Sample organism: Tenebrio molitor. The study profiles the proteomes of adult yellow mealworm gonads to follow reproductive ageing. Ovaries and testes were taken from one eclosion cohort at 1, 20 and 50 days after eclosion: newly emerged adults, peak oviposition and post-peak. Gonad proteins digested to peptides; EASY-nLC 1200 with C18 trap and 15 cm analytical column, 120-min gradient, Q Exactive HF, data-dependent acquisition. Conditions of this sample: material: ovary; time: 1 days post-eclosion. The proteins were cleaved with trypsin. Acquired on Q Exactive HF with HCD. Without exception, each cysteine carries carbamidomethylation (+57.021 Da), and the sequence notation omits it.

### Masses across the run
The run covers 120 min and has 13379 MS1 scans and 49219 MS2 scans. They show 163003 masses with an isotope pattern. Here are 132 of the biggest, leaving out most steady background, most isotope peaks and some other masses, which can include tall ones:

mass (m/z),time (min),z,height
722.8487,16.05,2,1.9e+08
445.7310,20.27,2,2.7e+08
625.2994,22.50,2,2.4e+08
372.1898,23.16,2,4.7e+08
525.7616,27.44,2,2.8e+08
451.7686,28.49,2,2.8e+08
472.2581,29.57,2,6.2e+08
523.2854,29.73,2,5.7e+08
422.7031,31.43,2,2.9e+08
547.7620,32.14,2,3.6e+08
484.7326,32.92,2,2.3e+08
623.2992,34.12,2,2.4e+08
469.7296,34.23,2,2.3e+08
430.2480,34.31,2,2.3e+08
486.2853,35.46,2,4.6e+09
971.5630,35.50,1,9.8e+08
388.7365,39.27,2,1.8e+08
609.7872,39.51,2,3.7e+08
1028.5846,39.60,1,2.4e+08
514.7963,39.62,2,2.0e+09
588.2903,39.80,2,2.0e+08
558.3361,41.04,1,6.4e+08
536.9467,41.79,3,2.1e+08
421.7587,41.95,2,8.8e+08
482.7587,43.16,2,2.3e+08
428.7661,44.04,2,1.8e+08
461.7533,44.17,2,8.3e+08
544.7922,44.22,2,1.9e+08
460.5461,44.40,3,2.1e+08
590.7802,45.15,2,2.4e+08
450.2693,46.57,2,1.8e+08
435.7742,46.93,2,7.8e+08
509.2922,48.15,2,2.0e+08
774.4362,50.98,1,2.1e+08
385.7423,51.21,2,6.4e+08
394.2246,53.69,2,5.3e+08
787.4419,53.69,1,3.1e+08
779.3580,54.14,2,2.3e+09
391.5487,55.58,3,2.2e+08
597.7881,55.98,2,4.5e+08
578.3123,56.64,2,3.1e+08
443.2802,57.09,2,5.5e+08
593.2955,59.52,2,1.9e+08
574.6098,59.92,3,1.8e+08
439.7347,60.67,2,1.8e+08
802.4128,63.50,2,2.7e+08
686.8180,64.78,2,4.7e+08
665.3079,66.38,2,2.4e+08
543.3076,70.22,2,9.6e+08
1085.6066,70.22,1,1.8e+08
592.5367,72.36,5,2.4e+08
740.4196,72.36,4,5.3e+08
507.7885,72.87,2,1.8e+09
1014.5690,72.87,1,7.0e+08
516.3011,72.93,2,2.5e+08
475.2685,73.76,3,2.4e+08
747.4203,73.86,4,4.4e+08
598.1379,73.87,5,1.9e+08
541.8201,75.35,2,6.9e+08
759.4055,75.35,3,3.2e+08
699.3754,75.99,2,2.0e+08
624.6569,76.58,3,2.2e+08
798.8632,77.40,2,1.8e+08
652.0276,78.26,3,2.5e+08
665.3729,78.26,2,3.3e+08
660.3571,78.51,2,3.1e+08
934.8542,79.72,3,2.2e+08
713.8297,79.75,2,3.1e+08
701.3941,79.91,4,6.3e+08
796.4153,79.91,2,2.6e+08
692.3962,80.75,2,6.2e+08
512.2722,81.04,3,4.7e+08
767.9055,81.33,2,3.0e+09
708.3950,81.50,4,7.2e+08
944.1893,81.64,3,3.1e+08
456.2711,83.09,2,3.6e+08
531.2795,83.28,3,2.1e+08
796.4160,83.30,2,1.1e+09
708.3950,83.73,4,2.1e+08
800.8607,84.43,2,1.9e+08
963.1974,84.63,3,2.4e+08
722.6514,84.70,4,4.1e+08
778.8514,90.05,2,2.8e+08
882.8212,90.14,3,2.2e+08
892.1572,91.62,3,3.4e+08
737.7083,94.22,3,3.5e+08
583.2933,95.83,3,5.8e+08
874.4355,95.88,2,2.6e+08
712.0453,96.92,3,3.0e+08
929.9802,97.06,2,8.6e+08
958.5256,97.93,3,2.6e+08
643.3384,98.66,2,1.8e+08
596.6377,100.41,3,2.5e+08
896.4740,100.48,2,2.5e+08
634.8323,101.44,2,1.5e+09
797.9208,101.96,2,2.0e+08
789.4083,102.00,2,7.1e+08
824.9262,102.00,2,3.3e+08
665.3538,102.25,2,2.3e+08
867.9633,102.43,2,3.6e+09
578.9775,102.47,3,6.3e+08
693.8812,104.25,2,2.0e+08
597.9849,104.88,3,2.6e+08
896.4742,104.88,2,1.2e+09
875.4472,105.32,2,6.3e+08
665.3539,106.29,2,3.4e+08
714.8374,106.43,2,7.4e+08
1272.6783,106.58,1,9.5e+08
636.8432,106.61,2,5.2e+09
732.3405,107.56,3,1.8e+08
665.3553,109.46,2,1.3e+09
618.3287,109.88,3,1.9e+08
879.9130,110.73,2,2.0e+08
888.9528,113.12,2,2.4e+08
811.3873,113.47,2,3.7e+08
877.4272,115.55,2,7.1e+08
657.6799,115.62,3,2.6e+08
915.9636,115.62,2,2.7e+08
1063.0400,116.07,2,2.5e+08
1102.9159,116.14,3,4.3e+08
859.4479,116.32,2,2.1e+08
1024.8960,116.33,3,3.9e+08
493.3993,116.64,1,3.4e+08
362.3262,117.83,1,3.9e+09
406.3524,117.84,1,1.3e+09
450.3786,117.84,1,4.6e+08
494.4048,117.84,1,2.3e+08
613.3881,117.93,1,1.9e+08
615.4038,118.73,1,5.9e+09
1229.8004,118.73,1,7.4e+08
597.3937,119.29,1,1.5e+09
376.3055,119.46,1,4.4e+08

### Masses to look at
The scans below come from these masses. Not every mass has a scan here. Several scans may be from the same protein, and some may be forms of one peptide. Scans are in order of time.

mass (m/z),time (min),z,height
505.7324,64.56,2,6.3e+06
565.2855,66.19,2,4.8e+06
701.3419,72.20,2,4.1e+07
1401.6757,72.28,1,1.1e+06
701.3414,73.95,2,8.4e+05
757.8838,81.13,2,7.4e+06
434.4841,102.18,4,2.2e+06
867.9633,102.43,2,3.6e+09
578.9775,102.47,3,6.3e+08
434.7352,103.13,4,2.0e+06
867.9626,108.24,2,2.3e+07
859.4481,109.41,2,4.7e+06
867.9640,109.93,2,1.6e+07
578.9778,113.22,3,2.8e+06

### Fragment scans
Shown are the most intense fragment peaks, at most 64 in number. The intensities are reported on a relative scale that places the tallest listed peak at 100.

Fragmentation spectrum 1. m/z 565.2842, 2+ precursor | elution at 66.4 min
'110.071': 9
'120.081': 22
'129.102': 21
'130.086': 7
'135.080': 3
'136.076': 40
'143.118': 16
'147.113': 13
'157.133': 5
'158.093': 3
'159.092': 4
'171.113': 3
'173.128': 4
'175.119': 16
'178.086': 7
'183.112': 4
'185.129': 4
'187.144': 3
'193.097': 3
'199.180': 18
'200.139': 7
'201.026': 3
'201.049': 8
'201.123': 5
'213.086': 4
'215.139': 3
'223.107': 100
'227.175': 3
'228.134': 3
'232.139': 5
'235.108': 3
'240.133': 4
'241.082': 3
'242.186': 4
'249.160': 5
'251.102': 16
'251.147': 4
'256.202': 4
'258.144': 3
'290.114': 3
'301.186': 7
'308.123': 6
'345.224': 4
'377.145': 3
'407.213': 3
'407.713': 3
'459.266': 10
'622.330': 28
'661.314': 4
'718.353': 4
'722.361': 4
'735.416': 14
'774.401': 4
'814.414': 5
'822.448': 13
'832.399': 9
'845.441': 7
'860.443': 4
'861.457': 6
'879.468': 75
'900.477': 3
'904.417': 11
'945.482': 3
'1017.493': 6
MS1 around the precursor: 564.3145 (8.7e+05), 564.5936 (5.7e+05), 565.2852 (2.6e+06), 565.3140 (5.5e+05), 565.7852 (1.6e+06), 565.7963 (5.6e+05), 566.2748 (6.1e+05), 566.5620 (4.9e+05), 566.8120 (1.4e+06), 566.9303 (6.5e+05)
Fragment matches: y1 +R = 175.12, y2 +G = 232.14, y3 +L = 345.22, y4 +N = 459.27, y5 +Y = 622.33, y6 +L = 735.42, y7 +S = 822.45, y8 +G = 879.47, b2 +SY = 251.10, b3 +G = 308.12, y1-NH3 = 158.09, y8-H2O = 861.46, b3-H2O = 290.11, b4-H2O = 377.15, a2 = 223.11, LG-CO internal = 143.12, LG internal = 171.11, SL-CO internal = 173.13, SL-H2O internal = 183.11, NL-CO internal = 200.14, SL internal = 201.12, NL internal = 228.13, GSL-H2O internal = 240.13, GSL internal = 258.14, imm. Y = 136.08
Likeliest peptide: SYGSLYNLGR, probability 0.99
Source protein: 56 kDa early-staged encapsulation-inducing protein (enp-2, Q9Y1W6)

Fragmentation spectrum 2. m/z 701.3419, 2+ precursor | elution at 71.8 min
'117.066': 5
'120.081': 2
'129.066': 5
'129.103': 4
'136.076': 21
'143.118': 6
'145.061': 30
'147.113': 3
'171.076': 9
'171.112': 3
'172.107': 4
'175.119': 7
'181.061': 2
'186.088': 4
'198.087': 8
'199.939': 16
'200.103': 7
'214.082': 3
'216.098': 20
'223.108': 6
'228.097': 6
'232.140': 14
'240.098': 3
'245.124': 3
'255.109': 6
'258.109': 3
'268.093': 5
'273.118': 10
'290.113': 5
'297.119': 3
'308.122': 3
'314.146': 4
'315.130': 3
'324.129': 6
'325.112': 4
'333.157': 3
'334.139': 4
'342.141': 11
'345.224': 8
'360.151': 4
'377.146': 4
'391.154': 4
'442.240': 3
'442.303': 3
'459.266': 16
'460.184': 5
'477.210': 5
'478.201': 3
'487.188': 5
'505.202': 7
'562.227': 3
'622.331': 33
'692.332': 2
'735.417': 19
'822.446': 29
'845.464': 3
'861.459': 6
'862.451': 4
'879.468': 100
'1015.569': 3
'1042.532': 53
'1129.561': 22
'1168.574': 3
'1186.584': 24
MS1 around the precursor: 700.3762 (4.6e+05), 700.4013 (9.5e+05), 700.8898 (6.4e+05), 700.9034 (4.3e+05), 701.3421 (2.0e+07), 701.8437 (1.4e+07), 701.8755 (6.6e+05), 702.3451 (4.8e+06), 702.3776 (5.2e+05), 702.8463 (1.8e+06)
Compared with scan 1, the neutral mass is about 272.12 Da heavier. The peaks in common include that scan's y1, y2, y3, y4, y5, y6, y7 and y8.
Fragment matches: y1 +R = 175.12, y2 +G = 232.14, y3 +L = 345.22, y4 +N = 459.27, y5 +Y = 622.33, y6 +L = 735.42, y7 +S = 822.45, y8 +G = 879.47, y9 +Y = 1042.53, y10 +S = 1129.56, y11 +G = 1186.58, b2 +SG = 145.06, b3 +A = 216.10, b4 +G = 273.12, b5 +S = 360.15, y4-NH3 = 442.24, y8-H2O = 861.46, y11-H2O = 1168.57, b3-H2O = 198.09, b4-H2O = 255.11, b5-H2O = 342.14, b6-H2O = 505.20, b7-H2O = 562.23, a2 = 117.07, a4 = 245.12, precursor-H2O++ = 692.33, GA internal = 129.07, LG-CO internal = 143.12, LG internal = 171.11, GAG internal = 186.09, GSY-H2O internal = 290.11, GSY internal = 308.12, imm. Y = 136.08
Likeliest peptide: SGAGSYGSLYNLGR, probability 0.99
Source protein: 56 kDa early-staged encapsulation-inducing protein (enp-2, Q9Y1W6)

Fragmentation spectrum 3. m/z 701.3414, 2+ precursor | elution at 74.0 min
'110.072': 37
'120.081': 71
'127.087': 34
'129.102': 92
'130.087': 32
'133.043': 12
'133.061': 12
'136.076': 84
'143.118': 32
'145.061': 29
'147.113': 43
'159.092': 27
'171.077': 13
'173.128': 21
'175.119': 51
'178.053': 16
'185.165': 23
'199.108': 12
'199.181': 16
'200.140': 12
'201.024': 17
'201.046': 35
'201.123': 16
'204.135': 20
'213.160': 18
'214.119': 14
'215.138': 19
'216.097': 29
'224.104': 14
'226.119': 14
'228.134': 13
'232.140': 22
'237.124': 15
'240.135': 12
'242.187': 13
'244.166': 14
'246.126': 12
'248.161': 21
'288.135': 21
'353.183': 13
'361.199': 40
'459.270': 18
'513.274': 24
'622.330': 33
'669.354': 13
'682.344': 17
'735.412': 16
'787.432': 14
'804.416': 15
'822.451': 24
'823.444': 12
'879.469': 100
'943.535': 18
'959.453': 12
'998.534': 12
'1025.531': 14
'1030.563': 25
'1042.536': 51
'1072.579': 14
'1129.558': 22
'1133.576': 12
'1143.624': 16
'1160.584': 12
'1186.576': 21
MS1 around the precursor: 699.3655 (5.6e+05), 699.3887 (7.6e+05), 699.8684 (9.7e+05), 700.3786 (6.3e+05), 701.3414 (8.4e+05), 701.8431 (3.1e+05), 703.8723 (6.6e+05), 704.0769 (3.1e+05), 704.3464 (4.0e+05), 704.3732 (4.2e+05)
The same precursor as scan 2, but 2 min later. The peaks in common include that scan's y4, y5, y6, y7, y8, y9, y10 and y11.
Fragment matches: y1 +R = 175.12, y2 +G = 232.14, y4 +NL = 459.27, y5 +Y = 622.33, y6 +L = 735.41, y7 +S = 822.45, y8 +G = 879.47, y9 +Y = 1042.54, y10 +S = 1129.56, y11 +G = 1186.58, b2 +SG = 145.06, b3 +A = 216.10, imm. Y = 136.08
Likeliest peptide: SGAGSYGSLYNLGR, probability 0.99
Source protein: 56 kDa early-staged encapsulation-inducing protein (enp-2, Q9Y1W6)

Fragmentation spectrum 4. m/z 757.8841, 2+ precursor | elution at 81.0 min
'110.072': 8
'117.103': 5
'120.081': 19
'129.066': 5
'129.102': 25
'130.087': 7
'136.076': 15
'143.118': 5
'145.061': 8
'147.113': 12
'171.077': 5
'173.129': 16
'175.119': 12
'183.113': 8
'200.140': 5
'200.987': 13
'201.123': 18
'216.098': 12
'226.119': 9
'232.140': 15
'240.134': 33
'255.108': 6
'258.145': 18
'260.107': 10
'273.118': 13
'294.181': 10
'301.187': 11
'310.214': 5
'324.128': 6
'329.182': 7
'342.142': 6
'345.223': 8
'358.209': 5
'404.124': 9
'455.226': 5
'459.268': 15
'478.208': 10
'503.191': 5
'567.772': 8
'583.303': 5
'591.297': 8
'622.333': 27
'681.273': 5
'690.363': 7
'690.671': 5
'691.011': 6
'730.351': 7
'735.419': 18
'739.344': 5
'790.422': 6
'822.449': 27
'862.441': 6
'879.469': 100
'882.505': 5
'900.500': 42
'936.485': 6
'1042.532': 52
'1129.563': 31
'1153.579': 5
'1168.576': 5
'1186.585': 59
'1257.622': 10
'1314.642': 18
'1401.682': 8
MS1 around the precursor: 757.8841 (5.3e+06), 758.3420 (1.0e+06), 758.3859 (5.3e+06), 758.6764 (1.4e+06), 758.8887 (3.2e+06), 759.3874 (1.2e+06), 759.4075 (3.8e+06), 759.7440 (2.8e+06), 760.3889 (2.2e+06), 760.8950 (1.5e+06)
Against scan 2, the neutral mass is about 113.08 Da heavier. Shared peaks include scan 2's y4, y5, y6, y7, y8, y9, y10 and y11. Moved by the same mass: scan 2's b2 to 258.15 (b3 here), b3 to 329.18 (b4 here).
Fragment matches: y1 +R = 175.12, y2 +G = 232.14, y3 +L = 345.22, y4 +N = 459.27, y5 +Y = 622.33, y6 +L = 735.42, y7 +S = 822.45, y8 +G = 879.47, y9 +Y = 1042.53, y10 +S = 1129.56, y11 +G = 1186.59, y12 +A = 1257.62, y13 +G = 1314.64, y14 +S = 1401.68, b2 +LS = 201.12, b3 +G = 258.15, b4 +A = 329.18, y8-NH3 = 862.44, y11-H2O = 1168.58, b2-H2O = 183.11, b3-H2O = 240.13, b6-H2O = 455.23, a2 = 173.13, a4 = 301.19, GA internal = 129.07, SG internal = 145.06, SGA internal = 216.10, SGAG internal = 273.12, imm. Y = 136.08
Likeliest peptide: LSGAGSYGSLYNLGR, probability 0.99
Source protein: 56 kDa early-staged encapsulation-inducing protein (enp-2, Q9Y1W6)

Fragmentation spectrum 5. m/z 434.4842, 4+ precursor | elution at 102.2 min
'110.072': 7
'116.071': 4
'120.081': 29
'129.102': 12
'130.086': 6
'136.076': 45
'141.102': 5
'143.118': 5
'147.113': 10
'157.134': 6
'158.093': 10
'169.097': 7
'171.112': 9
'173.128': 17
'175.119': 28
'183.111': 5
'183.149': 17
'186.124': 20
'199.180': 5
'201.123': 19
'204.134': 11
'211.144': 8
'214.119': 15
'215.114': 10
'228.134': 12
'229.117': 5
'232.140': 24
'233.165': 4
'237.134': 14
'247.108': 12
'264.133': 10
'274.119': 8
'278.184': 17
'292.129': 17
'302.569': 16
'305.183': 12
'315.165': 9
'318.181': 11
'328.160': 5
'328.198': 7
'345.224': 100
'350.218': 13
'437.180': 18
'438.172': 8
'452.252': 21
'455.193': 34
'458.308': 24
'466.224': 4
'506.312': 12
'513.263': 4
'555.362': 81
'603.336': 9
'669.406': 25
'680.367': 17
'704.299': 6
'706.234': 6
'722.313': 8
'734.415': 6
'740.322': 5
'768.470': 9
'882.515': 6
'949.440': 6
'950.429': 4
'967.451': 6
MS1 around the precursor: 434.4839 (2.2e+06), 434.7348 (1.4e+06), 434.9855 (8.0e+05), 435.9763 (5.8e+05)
Fragment matches: y1 +R = 175.12, y2 +G = 232.14, y3 +L = 345.22, y4 +L = 458.31, y5 +P = 555.36, y5++ = 278.18, y6 +N = 669.41, y7 +V = 768.47, y8 +N = 882.52, b2 +QY = 292.13, b3 +Y = 455.19, b6 +PTS = 740.32, b8 +LN = 967.45, y1-NH3 = 158.09, y2-NH3 = 215.11, y3-NH3 = 328.20, b2-H2O = 274.12, b3-H2O = 437.18, b6-H2O = 722.31, b8-H2O = 949.44, b8-NH3 = 950.43, a2 = 264.13, LG-CO internal = 143.12, LG internal = 171.11, SL-CO internal = 173.13, SL-H2O internal = 183.11, PL-CO internal = 183.15, NV-CO internal = 186.12, SL internal = 201.12, PL internal = 211.14, NV internal = 214.12, LN internal = 228.13, SLN internal = 315.17, NVN internal = 328.16, PTSLN internal = 513.26, imm. Y = 136.08
Likeliest peptide: QYYPTSLNVNPLLGR, probability 0.99
Source protein: 56 kDa early-staged encapsulation-inducing protein (enp-2, Q9Y1W6)
Probably co-isolated: VHLVGIDIFTGK, charge 3, m/z 433.59; its peaks: y1 = 147.11, y2 = 204.13, b2 = 237.13, y3 = 305.18, b3 = 350.22, y4 = 452.25, b5 = 506.31, b7 = 734.42

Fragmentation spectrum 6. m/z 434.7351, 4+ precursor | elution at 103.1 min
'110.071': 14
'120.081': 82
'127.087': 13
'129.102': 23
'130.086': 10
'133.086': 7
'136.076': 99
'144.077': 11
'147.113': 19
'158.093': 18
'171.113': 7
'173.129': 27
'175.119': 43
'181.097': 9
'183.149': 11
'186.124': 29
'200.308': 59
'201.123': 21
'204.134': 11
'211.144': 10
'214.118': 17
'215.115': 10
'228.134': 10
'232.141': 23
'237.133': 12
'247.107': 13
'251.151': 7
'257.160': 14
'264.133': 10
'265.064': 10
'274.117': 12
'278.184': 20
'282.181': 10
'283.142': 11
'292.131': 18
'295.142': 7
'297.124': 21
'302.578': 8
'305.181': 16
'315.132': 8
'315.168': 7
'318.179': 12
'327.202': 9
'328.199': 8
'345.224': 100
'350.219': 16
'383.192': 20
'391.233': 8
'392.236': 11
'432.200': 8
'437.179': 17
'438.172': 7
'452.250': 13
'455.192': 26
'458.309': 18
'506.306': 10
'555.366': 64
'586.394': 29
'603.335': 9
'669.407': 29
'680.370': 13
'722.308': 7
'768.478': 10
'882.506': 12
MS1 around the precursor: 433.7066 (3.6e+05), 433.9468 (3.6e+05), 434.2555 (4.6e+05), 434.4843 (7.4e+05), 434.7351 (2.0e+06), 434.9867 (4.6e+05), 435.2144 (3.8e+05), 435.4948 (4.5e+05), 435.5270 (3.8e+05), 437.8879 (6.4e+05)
Fragment matches: y1 +R = 175.12, y2 +G = 232.14, y3 +L = 345.22, y4 +L = 458.31, y5 +P = 555.37, y5++ = 278.18, y6 +N = 669.41, y7 +V = 768.48, y8 +N = 882.51, b2 +QY = 292.13, b3 +Y = 455.19, y1-NH3 = 158.09, y2-NH3 = 215.12, y3-NH3 = 328.20, b2-H2O = 274.12, b3-H2O = 437.18, b3-NH3 = 438.17, b6-H2O = 722.31, a2 = 264.13, LG internal = 171.11, SL-CO internal = 173.13, PL-CO internal = 183.15, NV-CO internal = 186.12, SL internal = 201.12, PL internal = 211.14, NV internal = 214.12, LN internal = 228.13, SLN internal = 315.17, LNV internal = 327.20, imm. Y = 136.08
Likeliest peptide: QYYPTSLNVNPLLGR at M+1, probability 0.99
Source protein: 56 kDa early-staged encapsulation-inducing protein (enp-2, Q9Y1W6)

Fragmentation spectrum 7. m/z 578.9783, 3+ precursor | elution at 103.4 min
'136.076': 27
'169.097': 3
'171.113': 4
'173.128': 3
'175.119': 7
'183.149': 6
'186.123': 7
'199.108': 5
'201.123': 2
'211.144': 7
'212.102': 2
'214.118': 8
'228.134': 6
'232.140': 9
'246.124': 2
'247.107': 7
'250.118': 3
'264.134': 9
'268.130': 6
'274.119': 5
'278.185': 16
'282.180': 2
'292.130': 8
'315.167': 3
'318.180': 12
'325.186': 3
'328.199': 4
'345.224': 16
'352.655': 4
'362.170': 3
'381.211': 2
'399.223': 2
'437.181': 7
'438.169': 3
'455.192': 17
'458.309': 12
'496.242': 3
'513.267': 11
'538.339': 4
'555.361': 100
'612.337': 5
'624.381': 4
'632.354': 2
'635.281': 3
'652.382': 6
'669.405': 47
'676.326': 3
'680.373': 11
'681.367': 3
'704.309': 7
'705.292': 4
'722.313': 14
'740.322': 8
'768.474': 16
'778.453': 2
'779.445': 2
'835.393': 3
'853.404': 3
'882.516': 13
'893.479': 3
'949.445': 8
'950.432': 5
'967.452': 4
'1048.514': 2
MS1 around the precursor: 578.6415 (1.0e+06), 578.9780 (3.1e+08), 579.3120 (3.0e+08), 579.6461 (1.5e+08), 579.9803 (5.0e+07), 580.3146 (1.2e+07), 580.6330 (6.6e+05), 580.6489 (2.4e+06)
Same neutral mass as scan 5, in a different charge state. Recurring here: that scan's y2, y3, y4, y5, y5++, y6, y7 and y8.
Fragment matches: y1 +R = 175.12, y2 +G = 232.14, y3 +L = 345.22, y4 +L = 458.31, y5 +P = 555.36, y5++ = 278.19, y6 +N = 669.41, y7 +V = 768.47, y8 +N = 882.52, b2 +QY = 292.13, b3 +Y = 455.19, b6 +PTS = 740.32, b7 +L = 853.40, b8 +N = 967.45, y3-NH3 = 328.20, y5-NH3 = 538.34, y6-NH3 = 652.38, y12-NH3++ = 632.35, b2-H2O = 274.12, b3-H2O = 437.18, b3-NH3 = 438.17, b5-H2O = 635.28, b6-H2O = 722.31, b7-H2O = 835.39, b8-H2O = 949.45, b8-NH3 = 950.43, b9-H2O = 1048.51, a2 = 264.13, LG internal = 171.11, SL-CO internal = 173.13, PL-CO internal = 183.15, NV-CO internal = 186.12, PT internal = 199.11, SL internal = 201.12, PL internal = 211.14, NP internal = 212.10, NV internal = 214.12, LN internal = 228.13, SLN internal = 315.17, NPL internal = 325.19, YPT internal = 362.17, PTSL internal = 399.22, PTSLN internal = 513.27, PTSLNV internal = 612.34, imm. Y = 136.08
Likeliest peptide: QYYPTSLNVNPLLGR, probability 0.99
Source protein: 56 kDa early-staged encapsulation-inducing protein (enp-2, Q9Y1W6)

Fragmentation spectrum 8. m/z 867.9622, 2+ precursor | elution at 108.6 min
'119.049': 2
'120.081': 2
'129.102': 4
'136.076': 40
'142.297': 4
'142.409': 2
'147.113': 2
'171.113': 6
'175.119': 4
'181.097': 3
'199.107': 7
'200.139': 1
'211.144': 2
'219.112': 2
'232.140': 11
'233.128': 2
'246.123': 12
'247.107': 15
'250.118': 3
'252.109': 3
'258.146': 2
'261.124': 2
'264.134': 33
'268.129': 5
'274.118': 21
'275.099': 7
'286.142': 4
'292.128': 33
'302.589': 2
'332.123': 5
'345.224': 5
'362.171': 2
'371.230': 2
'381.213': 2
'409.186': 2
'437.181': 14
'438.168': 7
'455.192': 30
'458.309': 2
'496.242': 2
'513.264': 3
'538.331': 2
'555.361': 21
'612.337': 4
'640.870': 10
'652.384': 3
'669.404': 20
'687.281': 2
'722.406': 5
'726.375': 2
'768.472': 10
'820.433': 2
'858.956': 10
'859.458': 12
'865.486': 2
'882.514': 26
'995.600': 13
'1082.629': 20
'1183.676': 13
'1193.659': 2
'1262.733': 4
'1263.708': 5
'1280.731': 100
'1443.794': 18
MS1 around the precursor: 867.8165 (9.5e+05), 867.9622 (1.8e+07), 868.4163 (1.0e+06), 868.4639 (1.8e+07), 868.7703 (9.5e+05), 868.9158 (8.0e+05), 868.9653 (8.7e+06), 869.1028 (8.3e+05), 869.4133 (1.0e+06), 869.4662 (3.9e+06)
Same neutral mass as scan 5, in a different charge state, but 6 min later. Recurring here: scan 5's y1, y2, y3, y4, y5, y6, y7 and y8.
Fragment matches: y1 +R = 175.12, y2 +G = 232.14, y3 +L = 345.22, y4 +L = 458.31, y5 +P = 555.36, y6 +N = 669.40, y7 +V = 768.47, y8 +N = 882.51, y9 +L = 995.60, y10 +S = 1082.63, y11 +T = 1183.68, y12 +P = 1280.73, y12++ = 640.87, y13 +Y = 1443.79, y13++ = 722.41, b2 +QY = 292.13, b3 +Y = 455.19, y5-NH3 = 538.33, y8-NH3 = 865.49, y12-NH3 = 1263.71, b2-H2O = 274.12, b2-NH3 = 275.10, b3-H2O = 437.18, b3-NH3 = 438.17, a2 = 264.13, precursor-H2O++ = 858.96, LG internal = 171.11, PT-H2O internal = 181.10, PT internal = 199.11, PL internal = 211.14, YP-CO internal = 233.13, YP internal = 261.12, PTS-H2O internal = 268.13, PTS internal = 286.14, YPT internal = 362.17, PTSLN internal = 513.26, PTSLNV internal = 612.34, imm. Y = 136.08, precursor-H2O++ isotope = 859.46
Likeliest peptide: QYYPTSLNVNPLLGR, probability 0.99
Source protein: 56 kDa early-staged encapsulation-inducing protein (enp-2, Q9Y1W6)

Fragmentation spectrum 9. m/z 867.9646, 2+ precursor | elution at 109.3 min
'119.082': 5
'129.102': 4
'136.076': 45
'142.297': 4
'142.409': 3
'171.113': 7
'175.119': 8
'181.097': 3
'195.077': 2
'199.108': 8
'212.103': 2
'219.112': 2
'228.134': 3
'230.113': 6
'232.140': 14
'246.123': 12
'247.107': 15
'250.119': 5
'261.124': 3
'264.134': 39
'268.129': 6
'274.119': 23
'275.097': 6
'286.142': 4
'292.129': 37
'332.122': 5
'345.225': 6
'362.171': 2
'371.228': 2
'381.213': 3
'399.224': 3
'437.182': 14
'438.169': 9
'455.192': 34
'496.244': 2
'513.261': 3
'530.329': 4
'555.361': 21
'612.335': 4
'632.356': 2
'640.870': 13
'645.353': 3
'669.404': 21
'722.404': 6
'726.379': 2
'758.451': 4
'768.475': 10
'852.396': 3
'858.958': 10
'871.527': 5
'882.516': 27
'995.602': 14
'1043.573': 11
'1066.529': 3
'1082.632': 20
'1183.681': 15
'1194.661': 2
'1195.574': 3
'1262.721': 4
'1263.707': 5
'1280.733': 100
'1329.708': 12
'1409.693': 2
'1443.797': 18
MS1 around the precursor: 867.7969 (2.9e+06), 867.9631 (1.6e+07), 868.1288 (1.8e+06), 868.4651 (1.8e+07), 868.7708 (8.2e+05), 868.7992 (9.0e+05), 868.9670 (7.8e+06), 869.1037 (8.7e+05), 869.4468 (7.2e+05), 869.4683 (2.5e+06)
Same neutral mass as scan 7, at another charge, but 6 min later. The peaks in common include that scan's b3, y1, y2, y3, y5, y6, y7 and y8.
Fragment matches: y1 +R = 175.12, y2 +G = 232.14, y3 +L = 345.23, y5 +PL = 555.36, y6 +N = 669.40, y7 +V = 768.48, y8 +N = 882.52, y9 +L = 995.60, y10 +S = 1082.63, y11 +T = 1183.68, y12 +P = 1280.73, y12++ = 640.87, y13 +Y = 1443.80, y13++ = 722.40, b2 +QY = 292.13, b3 +Y = 455.19, b9 = 1066.53, y12-H2O = 1262.72, y12-NH3 = 1263.71, y12-NH3++ = 632.36, b2-H2O = 274.12, b3-H2O = 437.18, b3-NH3 = 438.17, a2 = 264.13, precursor-H2O++ = 858.96, LG internal = 171.11, PT-H2O internal = 181.10, PT internal = 199.11, NP internal = 212.10, LN internal = 228.13, YP internal = 261.12, PTS-H2O internal = 268.13, PTS internal = 286.14, YPT internal = 362.17, PTSL internal = 399.22, PTSLNV internal = 612.34, imm. Y = 136.08
Likeliest peptide: QYYPTSLNVNPLLGR, probability 0.99
Source protein: 56 kDa early-staged encapsulation-inducing protein (enp-2, Q9Y1W6)

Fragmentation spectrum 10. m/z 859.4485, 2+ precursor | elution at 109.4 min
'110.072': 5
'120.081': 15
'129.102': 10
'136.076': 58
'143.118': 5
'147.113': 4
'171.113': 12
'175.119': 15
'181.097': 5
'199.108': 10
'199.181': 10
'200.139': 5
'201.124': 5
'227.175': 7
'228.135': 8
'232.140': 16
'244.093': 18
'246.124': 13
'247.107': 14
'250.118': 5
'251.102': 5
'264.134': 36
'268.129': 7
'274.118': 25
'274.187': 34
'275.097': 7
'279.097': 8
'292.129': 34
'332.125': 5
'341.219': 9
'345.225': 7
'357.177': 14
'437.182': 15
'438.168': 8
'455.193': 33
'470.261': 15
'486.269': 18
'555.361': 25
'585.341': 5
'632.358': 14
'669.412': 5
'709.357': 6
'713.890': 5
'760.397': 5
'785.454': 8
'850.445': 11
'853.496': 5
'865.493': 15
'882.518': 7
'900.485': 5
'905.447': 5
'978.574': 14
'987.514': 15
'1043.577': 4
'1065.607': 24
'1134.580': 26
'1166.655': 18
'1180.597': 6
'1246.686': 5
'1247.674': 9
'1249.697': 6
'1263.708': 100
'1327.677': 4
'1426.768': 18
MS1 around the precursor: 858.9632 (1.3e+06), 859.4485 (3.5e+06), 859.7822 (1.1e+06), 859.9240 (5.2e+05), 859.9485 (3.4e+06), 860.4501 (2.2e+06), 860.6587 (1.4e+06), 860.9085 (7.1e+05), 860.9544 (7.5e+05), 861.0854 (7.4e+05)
Against scan 5, this peptide measures about 17.03 Da lighter. Shared peaks include that scan's y1, y2, y3, y5, y6 and y8. Shifted by that mass: that scan's b3 to 438.17.
Fragment matches: y1 +R = 175.12, y2 +G = 232.14, y3 +L = 345.23, y5 +PL = 555.36, y6 +N = 669.41, y8 +NV = 882.52, b3 +[-17.0265]-QYY = 438.17, y8-NH3 = 865.49, y9-NH3 = 978.57, y10-NH3 = 1065.61, y11-NH3 = 1166.66, y12-NH3 = 1263.71, y12-NH3++ = 632.36, y13-NH3 = 1426.77, y13-NH3++ = 713.89, a2 = 247.11, precursor-H2O++ = 850.45, LG-CO internal = 143.12, LG internal = 171.11, PT-H2O internal = 181.10, PT internal = 199.11, LL-CO internal = 199.18, LN-CO internal = 200.14, SL internal = 201.12, LL internal = 227.18, LN internal = 228.14, imm. Y = 136.08
Likeliest peptide: [-17.0265]-QYYPTSLNVNPLLGR, probability 0.99
Source protein: 56 kDa early-staged encapsulation-inducing protein (enp-2, Q9Y1W6)

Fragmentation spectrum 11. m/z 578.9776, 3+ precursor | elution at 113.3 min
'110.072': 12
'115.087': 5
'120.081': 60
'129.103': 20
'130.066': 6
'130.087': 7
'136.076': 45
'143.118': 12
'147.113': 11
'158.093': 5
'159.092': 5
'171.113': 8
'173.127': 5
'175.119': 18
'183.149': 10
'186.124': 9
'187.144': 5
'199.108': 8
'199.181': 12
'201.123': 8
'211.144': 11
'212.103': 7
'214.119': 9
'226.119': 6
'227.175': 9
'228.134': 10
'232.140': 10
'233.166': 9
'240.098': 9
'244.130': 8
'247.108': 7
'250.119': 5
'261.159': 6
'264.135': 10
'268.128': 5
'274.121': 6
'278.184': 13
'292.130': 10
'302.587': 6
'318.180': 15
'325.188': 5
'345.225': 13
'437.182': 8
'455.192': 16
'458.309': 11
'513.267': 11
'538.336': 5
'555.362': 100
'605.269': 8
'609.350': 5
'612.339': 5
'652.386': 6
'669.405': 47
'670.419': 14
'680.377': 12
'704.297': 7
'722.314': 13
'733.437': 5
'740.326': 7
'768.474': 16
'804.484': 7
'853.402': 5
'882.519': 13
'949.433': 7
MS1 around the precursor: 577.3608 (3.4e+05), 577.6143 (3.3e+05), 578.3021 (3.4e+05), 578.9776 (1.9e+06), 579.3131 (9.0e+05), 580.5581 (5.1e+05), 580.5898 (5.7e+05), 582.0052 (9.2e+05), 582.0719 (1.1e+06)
Same neutral mass as scan 8, at another charge, but 5 min later. Shared peaks include scan 8's y1, y2, y3, y4, y5, y6, y7 and y8.
Fragment matches: y1 +R = 175.12, y2 +G = 232.14, y3 +L = 345.23, y4 +L = 458.31, y5 +P = 555.36, y5++ = 278.18, y6 +N = 669.41, y7 +V = 768.47, y8 +N = 882.52, b2 +QY = 292.13, b3 +Y = 455.19, b6 +PTS = 740.33, b7 +L = 853.40, y1-NH3 = 158.09, y5-NH3 = 538.34, b2-H2O = 274.12, b3-H2O = 437.18, b6-H2O = 722.31, a2 = 264.14, LG-CO internal = 143.12, LG internal = 171.11, SL-CO internal = 173.13, PL-CO internal = 183.15, NV-CO internal = 186.12, PT internal = 199.11, LL-CO internal = 199.18, SL internal = 201.12, PL internal = 211.14, NP internal = 212.10, NV internal = 214.12, LL internal = 227.18, LN internal = 228.13, NPL internal = 325.19, PTSLN internal = 513.27, PTSLNV internal = 612.34, imm. Y = 136.08
Likeliest peptide: QYYPTSLNVNPLLGR, probability 0.99
Source protein: 56 kDa early-staged encapsulation-inducing protein (enp-2, Q9Y1W6)

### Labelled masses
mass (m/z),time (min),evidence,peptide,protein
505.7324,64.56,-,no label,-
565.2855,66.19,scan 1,SYGSLYNLGR,enp-2
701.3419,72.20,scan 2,SGAGSYGSLYNLGR,enp-2
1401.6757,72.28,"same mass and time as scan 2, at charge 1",SGAGSYGSLYNLGR,enp-2
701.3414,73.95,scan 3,SGAGSYGSLYNLGR,enp-2
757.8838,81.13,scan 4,LSGAGSYGSLYNLGR,enp-2
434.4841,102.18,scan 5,QYYPTSLNVNPLLGR,enp-2
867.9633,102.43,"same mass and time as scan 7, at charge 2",QYYPTSLNVNPLLGR,enp-2
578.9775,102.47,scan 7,QYYPTSLNVNPLLGR,enp-2
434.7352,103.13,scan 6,QYYPTSLNVNPLLGR at M+1,enp-2
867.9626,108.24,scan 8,QYYPTSLNVNPLLGR,enp-2
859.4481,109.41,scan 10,[-17.0265]-QYYPTSLNVNPLLGR,enp-2
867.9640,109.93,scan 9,QYYPTSLNVNPLLGR,enp-2
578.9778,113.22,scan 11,QYYPTSLNVNPLLGR,enp-2

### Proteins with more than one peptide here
- Scans 1, 2, 3, 4, 5, 6, 7, 8, 9, 10 and 11: 4 peptides of 56 kDa early-staged encapsulation-inducing protein (enp-2, Q9Y1W6). These scans cover residues 284-313 of its 579 residues.